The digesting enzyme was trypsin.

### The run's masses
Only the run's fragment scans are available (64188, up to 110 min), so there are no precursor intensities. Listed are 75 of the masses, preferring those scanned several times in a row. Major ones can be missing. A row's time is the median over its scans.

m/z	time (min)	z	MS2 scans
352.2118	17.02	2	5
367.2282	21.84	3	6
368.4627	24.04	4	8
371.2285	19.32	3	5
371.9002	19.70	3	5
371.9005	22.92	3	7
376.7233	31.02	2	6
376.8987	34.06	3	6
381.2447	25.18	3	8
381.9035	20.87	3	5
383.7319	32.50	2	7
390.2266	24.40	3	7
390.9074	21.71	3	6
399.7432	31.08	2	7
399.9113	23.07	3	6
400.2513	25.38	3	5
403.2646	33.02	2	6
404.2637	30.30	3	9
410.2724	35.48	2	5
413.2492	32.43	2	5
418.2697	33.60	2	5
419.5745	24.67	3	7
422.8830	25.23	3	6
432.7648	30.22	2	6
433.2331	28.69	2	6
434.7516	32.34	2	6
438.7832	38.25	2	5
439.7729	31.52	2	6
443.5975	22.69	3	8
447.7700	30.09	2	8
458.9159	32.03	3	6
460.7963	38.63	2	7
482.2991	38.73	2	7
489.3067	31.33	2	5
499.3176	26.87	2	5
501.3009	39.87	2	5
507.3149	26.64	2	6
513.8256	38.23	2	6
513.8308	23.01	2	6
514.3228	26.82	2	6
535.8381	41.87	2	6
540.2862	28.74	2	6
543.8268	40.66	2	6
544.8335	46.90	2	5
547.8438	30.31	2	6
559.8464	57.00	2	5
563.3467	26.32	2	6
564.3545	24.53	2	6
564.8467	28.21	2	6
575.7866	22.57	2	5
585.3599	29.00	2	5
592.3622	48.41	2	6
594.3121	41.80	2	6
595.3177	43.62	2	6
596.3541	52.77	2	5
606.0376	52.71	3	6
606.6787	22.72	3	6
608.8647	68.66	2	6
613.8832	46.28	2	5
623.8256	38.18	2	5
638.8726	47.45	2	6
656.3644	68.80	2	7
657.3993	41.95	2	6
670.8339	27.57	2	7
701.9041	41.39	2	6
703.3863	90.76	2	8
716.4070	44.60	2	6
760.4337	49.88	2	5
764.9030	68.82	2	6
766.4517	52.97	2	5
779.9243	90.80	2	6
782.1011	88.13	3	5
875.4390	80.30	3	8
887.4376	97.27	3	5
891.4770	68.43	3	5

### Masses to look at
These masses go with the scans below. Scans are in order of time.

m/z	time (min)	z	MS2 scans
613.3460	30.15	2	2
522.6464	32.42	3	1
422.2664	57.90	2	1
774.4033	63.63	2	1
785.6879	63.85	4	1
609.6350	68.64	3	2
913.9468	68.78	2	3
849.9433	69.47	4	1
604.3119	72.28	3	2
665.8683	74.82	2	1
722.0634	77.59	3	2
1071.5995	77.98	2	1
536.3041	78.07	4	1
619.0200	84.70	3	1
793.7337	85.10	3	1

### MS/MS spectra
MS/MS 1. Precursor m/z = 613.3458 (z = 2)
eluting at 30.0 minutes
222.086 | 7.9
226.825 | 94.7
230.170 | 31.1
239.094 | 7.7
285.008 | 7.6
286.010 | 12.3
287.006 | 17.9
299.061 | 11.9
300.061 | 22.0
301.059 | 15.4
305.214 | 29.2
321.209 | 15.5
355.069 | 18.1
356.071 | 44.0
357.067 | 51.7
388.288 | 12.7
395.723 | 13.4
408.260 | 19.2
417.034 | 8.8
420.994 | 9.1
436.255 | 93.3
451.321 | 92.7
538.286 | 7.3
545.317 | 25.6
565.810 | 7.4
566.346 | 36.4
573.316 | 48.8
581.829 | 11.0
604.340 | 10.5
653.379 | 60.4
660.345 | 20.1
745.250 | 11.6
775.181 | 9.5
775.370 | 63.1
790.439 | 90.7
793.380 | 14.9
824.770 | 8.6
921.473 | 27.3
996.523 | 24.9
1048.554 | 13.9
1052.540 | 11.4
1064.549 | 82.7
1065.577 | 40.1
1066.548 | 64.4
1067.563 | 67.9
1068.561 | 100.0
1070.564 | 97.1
Likeliest peptide: no peptide assigned

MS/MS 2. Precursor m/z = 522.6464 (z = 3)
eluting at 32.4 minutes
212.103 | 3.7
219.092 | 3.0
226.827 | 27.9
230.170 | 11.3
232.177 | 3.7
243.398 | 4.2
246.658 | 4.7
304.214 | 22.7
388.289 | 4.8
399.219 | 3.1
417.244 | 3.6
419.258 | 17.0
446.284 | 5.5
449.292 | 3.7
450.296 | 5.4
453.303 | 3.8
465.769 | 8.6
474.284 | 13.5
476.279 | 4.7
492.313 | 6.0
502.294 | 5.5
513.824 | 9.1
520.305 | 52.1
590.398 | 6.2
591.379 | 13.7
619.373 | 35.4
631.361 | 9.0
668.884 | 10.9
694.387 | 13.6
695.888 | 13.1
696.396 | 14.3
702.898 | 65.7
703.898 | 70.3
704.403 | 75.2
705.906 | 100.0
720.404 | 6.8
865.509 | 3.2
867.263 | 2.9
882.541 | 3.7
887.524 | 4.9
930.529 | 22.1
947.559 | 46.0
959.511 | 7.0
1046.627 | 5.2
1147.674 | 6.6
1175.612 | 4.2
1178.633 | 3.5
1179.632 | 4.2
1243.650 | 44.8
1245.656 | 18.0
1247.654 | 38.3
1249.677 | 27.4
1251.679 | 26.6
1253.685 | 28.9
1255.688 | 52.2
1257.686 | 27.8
Likeliest peptide: [+304.2071]-NTVPNEK[+304.2071]R (prob. 95%)
Fragment matches: y2++ = 304.214, y4-NH3++ = 417.244, b1 = 419.258, y5-NH3++ = 465.769, y5++ = 474.284, a2 = 492.313, b2-H2O = 502.294, b2 = 520.305, y2-NH3 = 590.398, a3 = 591.379, b3 = 619.373, y5-NH3 = 930.529, y5 = 947.559, b6 = 959.511, y6 = 1046.627, y7 = 1147.674

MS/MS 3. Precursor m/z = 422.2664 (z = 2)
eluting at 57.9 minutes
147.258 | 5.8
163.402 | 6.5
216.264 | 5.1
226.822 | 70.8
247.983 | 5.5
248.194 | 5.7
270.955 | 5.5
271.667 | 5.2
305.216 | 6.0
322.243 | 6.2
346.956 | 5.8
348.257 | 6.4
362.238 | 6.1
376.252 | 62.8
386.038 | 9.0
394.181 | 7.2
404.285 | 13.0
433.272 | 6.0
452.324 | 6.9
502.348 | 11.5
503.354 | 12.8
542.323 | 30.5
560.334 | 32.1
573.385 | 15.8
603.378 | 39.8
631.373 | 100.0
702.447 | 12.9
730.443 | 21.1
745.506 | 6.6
Likeliest peptide: no peptide assigned

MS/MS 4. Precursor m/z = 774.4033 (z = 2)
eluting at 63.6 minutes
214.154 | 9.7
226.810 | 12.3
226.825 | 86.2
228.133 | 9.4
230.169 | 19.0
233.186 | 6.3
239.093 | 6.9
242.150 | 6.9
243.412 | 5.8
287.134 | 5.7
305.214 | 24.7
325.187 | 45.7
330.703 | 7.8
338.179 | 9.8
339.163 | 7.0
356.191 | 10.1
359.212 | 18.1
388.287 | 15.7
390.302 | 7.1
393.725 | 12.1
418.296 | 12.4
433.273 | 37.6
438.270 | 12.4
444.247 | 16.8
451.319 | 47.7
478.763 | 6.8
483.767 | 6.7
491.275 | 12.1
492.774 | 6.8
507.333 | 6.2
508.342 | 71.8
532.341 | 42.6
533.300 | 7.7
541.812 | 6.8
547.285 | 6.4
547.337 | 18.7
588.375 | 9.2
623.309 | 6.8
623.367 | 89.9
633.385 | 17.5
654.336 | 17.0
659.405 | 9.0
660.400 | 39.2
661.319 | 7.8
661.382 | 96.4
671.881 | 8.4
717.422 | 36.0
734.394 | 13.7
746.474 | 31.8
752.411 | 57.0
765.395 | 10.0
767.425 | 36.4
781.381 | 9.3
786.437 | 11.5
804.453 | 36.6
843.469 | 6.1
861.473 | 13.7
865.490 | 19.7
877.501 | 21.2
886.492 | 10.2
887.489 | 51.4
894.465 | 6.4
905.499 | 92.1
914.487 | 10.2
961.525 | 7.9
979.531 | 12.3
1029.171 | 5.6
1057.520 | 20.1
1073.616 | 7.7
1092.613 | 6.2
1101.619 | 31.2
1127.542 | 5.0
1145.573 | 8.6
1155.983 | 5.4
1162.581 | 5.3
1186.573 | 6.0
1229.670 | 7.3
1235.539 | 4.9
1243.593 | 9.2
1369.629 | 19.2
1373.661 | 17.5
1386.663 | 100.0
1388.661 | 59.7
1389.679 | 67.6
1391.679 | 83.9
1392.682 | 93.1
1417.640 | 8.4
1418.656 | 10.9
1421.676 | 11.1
Likeliest peptide: [+304.2071]-GEYLFSGSVER (prob. 90%)
Fragment matches: y2-NH3 = 287.134, intact tag = 305.214, b2 = 491.275, y5 = 547.285, b3 = 654.336, precursor-H2O++ = 765.395, b4 = 767.425, y7 = 781.381, a5 = 886.492, y8 = 894.465, b5 = 914.487, y9 = 1057.520, b8 = 1145.573, y10 = 1186.573

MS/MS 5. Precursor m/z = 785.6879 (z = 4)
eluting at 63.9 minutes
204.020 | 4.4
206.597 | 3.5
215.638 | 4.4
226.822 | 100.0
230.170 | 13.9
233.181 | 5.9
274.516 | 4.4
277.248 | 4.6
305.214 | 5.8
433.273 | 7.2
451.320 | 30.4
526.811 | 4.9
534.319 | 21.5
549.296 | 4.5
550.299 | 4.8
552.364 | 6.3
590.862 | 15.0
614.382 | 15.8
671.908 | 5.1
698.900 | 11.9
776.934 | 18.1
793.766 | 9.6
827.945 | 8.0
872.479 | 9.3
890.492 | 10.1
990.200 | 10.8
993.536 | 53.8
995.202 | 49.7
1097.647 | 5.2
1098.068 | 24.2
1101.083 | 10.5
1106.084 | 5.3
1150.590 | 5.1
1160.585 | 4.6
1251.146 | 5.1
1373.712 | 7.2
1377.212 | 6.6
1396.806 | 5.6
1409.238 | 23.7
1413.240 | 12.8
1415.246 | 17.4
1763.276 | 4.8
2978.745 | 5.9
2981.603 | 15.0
Likeliest peptide: [+304.2071]-NK[+304.2071]SEITDEEYK[+304.2071]EFYK[+304.2071] (prob. 99%)
Fragment matches: intact tag = 305.214, y1 = 451.320, b4++ = 534.319, b5++ = 590.862, y2 = 614.382, b7++ = 698.900, b12+++ = 793.766, b9++ = 827.945, y8++ = 872.479, y4 = 890.492

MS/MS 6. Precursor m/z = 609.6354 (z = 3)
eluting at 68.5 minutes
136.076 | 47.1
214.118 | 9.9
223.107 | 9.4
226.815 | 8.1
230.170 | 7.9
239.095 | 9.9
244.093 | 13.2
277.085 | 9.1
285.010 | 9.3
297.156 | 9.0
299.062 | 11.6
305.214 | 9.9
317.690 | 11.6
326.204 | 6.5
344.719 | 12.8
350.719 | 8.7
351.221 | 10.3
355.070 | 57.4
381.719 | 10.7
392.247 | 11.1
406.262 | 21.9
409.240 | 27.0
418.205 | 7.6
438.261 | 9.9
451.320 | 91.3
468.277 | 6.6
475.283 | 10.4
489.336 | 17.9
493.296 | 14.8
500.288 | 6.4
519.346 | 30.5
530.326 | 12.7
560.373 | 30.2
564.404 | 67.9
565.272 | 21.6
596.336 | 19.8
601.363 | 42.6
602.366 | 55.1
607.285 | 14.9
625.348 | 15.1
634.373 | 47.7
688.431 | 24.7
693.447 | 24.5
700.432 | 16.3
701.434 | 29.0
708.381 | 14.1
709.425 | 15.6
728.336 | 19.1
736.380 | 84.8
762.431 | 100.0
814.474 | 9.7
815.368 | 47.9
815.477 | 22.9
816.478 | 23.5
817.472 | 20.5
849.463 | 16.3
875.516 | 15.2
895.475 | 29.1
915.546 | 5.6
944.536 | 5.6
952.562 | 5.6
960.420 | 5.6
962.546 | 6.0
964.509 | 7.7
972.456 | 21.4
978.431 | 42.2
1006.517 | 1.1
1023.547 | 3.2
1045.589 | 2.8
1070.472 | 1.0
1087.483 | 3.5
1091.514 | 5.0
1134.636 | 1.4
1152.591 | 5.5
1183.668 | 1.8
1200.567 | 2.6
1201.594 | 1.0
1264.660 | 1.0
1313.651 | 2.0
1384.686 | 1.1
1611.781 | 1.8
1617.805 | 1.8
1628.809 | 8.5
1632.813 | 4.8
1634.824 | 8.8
Likeliest peptide: [+304.2071]-STDQIYSYFNER (prob. 99%)
Fragment matches: Imm-Y = 136.076, intact tag = 305.214, b1 = 392.247, y3 = 418.205, b2-H2O = 475.283, b2 = 493.296, y4 = 565.272, a4 = 708.381, y5 = 728.336, b4 = 736.380, y6 = 815.368, b5 = 849.463, y7-H2O = 960.420, y7 = 978.431, y8 = 1091.514
Likely co-fragmented peptide: [+304.2071]-TIDQLSTAELK[+304.2071] [z=3] - y1 = 451.320, b2 = 519.346, y2 = 564.404, b3 = 634.373, y3 = 693.447, b4 = 762.431, b5 = 875.516, y6 = 952.562, b6 = 962.546, b8 = 1134.636

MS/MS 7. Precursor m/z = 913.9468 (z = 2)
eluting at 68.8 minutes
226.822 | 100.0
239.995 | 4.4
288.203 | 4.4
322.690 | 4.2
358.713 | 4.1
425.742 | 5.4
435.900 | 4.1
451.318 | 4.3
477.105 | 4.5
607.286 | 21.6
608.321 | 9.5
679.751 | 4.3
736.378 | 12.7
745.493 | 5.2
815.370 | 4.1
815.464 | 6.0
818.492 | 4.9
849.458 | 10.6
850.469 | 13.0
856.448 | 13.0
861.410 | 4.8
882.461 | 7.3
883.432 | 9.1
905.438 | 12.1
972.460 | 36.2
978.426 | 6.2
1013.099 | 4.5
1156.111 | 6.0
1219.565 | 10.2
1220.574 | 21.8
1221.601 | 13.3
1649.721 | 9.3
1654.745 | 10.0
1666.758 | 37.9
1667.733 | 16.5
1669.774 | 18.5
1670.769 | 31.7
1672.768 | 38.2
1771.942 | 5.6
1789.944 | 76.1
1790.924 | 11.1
The same neutral mass as scan 6, in a different charge state and at about the same time. Recurring here: scan 6's b4, b5, y6 and y7.
Likeliest peptide: [+304.2071]-STDQIYSYFNER (prob. 90%)
Fragment matches: b3 = 608.321, b4 = 736.378, y6 = 815.370, b5 = 849.458, precursor-NH3++ = 905.438, y7 = 978.426, y9 = 1219.565

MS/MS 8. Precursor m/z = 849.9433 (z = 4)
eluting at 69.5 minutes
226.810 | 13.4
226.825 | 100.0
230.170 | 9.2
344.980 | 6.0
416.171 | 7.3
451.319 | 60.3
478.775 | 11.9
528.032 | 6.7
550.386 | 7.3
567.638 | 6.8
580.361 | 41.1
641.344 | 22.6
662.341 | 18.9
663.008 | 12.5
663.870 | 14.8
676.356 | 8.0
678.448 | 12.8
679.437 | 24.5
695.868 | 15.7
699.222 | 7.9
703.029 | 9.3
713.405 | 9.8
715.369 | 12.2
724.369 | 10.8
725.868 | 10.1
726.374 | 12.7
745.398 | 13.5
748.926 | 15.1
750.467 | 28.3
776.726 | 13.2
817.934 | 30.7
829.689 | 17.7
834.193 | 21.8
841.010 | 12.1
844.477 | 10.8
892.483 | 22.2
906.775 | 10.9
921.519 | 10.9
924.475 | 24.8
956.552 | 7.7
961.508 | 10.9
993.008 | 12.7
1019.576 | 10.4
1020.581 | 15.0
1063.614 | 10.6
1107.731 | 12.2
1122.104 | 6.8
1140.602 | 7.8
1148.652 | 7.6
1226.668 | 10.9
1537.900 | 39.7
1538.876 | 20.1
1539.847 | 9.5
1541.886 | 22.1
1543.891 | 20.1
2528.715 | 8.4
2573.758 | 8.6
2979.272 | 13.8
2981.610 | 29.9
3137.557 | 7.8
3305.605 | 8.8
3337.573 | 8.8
Likeliest peptide: [+304.2071]-M[+15.9949]RPSLDIEQVATGEHWYGQQAVEK[+304.2071] (prob. 90%)
Fragment matches: y1 = 451.319, y2 = 580.361, b15+++ = 662.341, y3 = 679.437, b9++ = 695.868, b16+++ = 724.369, b10++ = 745.398, y4 = 750.467, b21+++ = 906.775, b14++ = 924.475, b6-CH4SO = 956.552, b15++ = 993.008, y7 = 1063.614, y8 = 1226.668

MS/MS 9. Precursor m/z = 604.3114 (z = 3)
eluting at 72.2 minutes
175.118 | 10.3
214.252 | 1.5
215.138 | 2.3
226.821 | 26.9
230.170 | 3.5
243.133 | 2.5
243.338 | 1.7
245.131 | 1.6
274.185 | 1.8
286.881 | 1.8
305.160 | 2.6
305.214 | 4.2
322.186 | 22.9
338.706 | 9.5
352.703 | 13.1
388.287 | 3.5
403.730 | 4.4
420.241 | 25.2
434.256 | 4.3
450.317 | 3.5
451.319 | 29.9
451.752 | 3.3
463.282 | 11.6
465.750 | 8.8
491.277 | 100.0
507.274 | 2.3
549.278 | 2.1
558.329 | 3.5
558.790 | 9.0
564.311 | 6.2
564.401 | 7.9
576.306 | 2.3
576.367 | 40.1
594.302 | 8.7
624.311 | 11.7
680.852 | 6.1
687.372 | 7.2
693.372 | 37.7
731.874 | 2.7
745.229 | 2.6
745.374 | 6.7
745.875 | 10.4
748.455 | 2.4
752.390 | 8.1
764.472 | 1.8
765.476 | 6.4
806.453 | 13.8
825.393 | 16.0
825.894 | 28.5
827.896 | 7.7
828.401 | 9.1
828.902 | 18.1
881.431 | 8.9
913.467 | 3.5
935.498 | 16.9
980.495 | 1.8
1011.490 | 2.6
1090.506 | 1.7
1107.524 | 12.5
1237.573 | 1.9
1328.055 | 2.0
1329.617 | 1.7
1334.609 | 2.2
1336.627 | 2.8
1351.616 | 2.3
Likeliest peptide: [+304.2071]-RNEPEWMLEFR (prob. 99%)
Fragment matches: y1 = 175.118, y2-NH3 = 305.160, intact tag = 305.214, y2 = 322.186, b3++ = 352.703, b5++ = 465.750, b2-NH3 = 558.329, b6++ = 558.790, y4 = 564.311, b7++ = 624.311, b8++ = 680.852, b3-NH3 = 687.372, b9++ = 745.374, b9++ 13C = 745.875, y6 = 881.431, b5-NH3 = 913.467, y8-NH3 = 1090.506, y8 = 1107.524
Likely co-fragmented peptide: [+304.2071]-SDSVIELSNIK[+304.2071] [z=3] - y1 = 451.319, b2 = 507.274, y2 = 564.401, b3 = 594.302, b4 = 693.372, y4 = 765.476, b5 = 806.453, b6 = 935.498

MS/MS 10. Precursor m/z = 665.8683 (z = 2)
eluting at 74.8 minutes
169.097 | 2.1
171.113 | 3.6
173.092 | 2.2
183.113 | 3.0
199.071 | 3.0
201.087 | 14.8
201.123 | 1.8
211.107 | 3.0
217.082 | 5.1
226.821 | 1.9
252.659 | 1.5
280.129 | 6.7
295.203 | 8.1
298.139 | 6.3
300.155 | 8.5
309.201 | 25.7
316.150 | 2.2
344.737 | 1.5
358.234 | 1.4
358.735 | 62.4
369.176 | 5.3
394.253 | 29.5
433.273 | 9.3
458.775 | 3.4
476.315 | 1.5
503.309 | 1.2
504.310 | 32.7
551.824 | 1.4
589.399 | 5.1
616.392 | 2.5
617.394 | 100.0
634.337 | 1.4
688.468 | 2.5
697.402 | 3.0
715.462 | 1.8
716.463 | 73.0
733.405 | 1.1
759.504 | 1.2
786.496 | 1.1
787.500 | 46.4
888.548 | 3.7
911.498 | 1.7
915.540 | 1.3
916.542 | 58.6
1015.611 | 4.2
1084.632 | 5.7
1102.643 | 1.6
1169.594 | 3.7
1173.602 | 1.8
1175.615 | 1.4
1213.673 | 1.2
Likeliest peptide: [+304.2071]-DVDVLYFR (prob. 90%)
Fragment matches: b3 = 634.337, y5 = 697.402, b4 = 733.405, y7 = 911.498

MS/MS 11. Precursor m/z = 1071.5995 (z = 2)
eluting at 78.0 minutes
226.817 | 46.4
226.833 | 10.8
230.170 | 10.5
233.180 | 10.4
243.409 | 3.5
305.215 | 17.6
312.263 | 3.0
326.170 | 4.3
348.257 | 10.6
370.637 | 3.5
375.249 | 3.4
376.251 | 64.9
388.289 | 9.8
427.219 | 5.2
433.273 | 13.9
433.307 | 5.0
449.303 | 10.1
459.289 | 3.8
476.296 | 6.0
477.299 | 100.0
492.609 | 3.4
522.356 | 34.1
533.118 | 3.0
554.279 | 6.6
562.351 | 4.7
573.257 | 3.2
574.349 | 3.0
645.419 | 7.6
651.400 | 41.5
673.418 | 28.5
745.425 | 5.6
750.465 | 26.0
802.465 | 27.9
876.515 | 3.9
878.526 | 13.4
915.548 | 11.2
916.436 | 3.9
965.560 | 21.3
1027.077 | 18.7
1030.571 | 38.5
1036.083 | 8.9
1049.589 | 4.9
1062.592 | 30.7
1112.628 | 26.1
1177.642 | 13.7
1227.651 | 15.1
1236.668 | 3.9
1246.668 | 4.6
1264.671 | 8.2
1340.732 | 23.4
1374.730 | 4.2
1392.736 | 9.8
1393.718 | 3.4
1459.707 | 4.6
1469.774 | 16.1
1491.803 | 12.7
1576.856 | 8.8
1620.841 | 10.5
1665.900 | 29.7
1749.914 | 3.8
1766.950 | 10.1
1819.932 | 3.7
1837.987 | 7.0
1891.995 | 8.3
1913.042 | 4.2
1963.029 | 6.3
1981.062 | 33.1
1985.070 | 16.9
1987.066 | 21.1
Likeliest peptide: [+304.2071]-ATPVELDFSQVEK[+304.2071]A (prob. 99%)
Fragment matches: intact tag = 305.215, PVE internal = 326.170, a1 = 348.257, b1 = 376.251, TPVE internal = 427.219, a2 = 449.303, b2-H2O = 459.289, b2 = 477.299, y2 = 522.356, PVELD internal = 554.279, EK[+304.2071] internal = 562.351, b3 = 574.349, y3 = 651.400, b4 = 673.418, y4 = 750.465, b5 = 802.465, y5 = 878.526, b6 = 915.548, y6 = 965.560, b13++ = 1027.077, b7 = 1030.571, precursor-H2O++ = 1062.592, y7 = 1112.628, b8 = 1177.642, y8 = 1227.651, b9-H2O = 1246.668, b9 = 1264.671, y9 = 1340.732, b10-H2O = 1374.730, b10 = 1392.736, y10 = 1469.774, b11 = 1491.803, b12 = 1620.841, y12 = 1665.900, y13-NH3 = 1749.914, y13 = 1766.950

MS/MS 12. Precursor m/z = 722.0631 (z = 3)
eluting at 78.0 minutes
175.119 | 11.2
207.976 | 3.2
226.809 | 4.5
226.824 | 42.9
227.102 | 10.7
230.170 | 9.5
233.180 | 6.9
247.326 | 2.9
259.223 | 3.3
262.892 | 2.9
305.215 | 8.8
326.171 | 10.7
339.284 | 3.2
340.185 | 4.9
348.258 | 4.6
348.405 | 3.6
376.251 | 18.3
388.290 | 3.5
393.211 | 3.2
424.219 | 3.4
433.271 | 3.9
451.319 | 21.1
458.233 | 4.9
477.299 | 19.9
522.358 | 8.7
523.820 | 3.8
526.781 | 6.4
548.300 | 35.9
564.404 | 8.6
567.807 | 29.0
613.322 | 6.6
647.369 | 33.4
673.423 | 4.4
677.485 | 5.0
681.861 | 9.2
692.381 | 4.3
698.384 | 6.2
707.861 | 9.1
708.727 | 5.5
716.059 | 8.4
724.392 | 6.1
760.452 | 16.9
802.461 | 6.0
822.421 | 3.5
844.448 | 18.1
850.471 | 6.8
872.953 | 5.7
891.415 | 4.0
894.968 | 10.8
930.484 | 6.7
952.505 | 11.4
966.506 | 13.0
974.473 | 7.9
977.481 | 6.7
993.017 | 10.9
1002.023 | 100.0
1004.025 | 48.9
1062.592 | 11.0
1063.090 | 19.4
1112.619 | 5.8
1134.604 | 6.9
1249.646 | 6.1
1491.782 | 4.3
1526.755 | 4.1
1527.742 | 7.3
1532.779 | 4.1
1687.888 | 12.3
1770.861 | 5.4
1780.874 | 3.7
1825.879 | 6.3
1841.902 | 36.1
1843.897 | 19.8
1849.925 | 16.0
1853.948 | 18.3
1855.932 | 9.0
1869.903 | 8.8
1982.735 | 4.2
Compared with scan 11, the neutral mass is about 21.98 Da heavier. Shared peaks include scan 11's b1, b2, b4, b5, b11 and y2. Moved by the same mass: that scan's y7 to 1134.604, y8 to 1249.646, y12 to 1687.888.
Likeliest peptide: [+304.2071]-ATPVELDFSQVEK[+304.2071]A plus a sodium ion in place of a proton (+21.982 Da), site not determined (prob. 90%)
Fragment matches: intact tag = 305.215, a1 = 348.258, b1 = 376.251, b2 = 477.299, y2 = 522.358, y7++ = 567.807, b4 = 673.423, y9++ = 681.861, precursor-H2O+++ = 716.059, b5 = 802.461, y12++ = 844.448, y13++ = 894.968, y7 = 1134.604, y8 = 1249.646, b11 = 1491.782, y12 = 1687.888

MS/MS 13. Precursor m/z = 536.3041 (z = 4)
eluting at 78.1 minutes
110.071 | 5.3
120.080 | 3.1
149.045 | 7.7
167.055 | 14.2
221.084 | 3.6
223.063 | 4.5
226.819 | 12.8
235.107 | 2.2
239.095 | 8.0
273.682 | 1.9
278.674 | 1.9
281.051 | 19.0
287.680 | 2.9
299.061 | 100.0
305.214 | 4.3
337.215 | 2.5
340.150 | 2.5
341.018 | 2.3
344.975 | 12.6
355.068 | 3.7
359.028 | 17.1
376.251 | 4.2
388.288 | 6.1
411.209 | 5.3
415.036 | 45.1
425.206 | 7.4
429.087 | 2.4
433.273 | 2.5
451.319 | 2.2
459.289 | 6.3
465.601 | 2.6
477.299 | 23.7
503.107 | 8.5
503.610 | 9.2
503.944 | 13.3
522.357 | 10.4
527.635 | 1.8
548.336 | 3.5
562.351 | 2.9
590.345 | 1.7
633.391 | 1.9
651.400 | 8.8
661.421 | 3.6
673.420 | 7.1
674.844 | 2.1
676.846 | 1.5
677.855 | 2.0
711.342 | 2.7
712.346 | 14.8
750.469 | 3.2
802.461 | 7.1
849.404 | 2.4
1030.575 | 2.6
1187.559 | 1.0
Same neutral mass as scan 11, in a different charge state and at about the same time. Shared peaks include that scan's b1, b2, b4, b5, b7, y2, y3 and y4.
Likeliest peptide: [+304.2071]-ATPVELDFSQVEK[+304.2071]A (prob. 99%)
Fragment matches: Imm-F = 120.080, intact tag = 305.214, b1 = 376.251, b2-H2O = 459.289, b2 = 477.299, y2 = 522.357, y3-H2O = 633.391, y3 = 651.400, b4 = 673.420, y4 = 750.469, b5 = 802.461, b7 = 1030.575

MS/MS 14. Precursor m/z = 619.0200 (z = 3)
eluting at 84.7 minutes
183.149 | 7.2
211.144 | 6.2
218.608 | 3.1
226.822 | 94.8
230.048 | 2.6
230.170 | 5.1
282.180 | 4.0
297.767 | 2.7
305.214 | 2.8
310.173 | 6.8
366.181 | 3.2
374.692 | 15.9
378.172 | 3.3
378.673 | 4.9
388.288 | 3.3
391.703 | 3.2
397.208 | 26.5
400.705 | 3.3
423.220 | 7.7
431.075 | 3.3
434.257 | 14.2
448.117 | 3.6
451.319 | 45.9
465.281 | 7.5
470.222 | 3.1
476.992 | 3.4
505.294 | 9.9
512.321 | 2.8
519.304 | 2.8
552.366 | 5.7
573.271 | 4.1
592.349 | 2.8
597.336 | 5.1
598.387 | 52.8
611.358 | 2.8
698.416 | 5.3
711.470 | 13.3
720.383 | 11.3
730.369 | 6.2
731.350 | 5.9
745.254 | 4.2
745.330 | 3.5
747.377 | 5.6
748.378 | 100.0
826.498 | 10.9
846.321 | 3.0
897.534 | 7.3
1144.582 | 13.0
Likeliest peptide: [+304.2071]-EANEPLADLFK[+304.2071] (prob. 99%)
Fragment matches: PL-CO internal = 183.149, PL internal = 211.144, PLA internal = 282.180, intact tag = 305.214, PLAD internal = 397.208, b1 = 434.257, y1 = 451.319, b2 = 505.294, y2 = 598.387, y3 = 711.470, a4 = 720.383, b4-H2O = 730.369, b4-NH3 = 731.350, b4 = 748.378, y4 = 826.498, y5 = 897.534, b8 = 1144.582

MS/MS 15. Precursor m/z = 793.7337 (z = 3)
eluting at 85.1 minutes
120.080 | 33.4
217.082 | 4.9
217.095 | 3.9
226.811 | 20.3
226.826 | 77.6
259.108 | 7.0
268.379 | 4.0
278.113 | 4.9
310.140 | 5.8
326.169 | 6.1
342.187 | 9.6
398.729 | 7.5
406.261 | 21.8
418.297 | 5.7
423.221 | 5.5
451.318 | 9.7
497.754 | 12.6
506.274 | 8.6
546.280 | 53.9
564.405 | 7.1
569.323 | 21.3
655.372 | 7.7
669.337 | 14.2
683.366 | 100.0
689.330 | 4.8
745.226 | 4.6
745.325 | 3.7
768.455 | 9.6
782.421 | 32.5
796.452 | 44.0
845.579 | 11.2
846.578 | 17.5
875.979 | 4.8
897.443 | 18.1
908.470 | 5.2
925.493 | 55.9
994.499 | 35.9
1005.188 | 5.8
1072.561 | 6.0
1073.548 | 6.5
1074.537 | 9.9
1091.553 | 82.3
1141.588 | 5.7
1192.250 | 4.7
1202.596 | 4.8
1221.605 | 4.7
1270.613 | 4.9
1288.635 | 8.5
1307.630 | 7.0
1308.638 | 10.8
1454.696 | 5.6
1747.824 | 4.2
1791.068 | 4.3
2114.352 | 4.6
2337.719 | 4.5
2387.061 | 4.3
Likeliest peptide: [+304.2071]-TYNLEFSEPPDLYMISR (prob. 99%)
Fragment matches: Imm-F = 120.080, SE internal = 217.082, YN internal = 278.113, PPD internal = 310.140, y5-H2O++ = 326.169, b1 = 406.261, PPDL internal = 423.221, y8++ = 497.754, y4 = 506.274, y9++ = 546.280, b2 = 569.323, a3 = 655.372, y5 = 669.337, b3 = 683.366, a4 = 768.455, y6 = 782.421, b4 = 796.452, y7 = 897.443, b5-NH3 = 908.470, b5 = 925.493, y8 = 994.499, b6 = 1072.561, y9-H2O = 1073.548, y9 = 1091.553, b7-H2O = 1141.588, b8-H2O = 1270.613, b8 = 1288.635, y11 = 1307.630, y11 13C = 1308.638, y12 = 1454.696

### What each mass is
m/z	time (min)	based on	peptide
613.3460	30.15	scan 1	no label
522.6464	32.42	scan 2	[+304.2071]-NTVPNEK[+304.2071]R
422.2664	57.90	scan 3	no label
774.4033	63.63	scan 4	[+304.2071]-GEYLFSGSVER
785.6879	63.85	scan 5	[+304.2071]-NK[+304.2071]SEITDEEYK[+304.2071]EFYK[+304.2071]
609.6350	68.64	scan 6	[+304.2071]-STDQIYSYFNER
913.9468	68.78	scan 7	[+304.2071]-STDQIYSYFNER
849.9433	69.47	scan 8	[+304.2071]-M[+15.9949]RPSLDIEQVATGEHWYGQQAVEK[+304.2071]
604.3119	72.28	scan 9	[+304.2071]-RNEPEWMLEFR
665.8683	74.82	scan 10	[+304.2071]-DVDVLYFR
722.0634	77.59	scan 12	[+304.2071]-ATPVELDFSQVEK[+304.2071]A with a sodium ion in place of a proton (+21.982 Da); the site is not settled
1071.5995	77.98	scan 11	[+304.2071]-ATPVELDFSQVEK[+304.2071]A
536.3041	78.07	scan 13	[+304.2071]-ATPVELDFSQVEK[+304.2071]A
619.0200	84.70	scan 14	[+304.2071]-EANEPLADLFK[+304.2071]
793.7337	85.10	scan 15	[+304.2071]-TYNLEFSEPPDLYMISR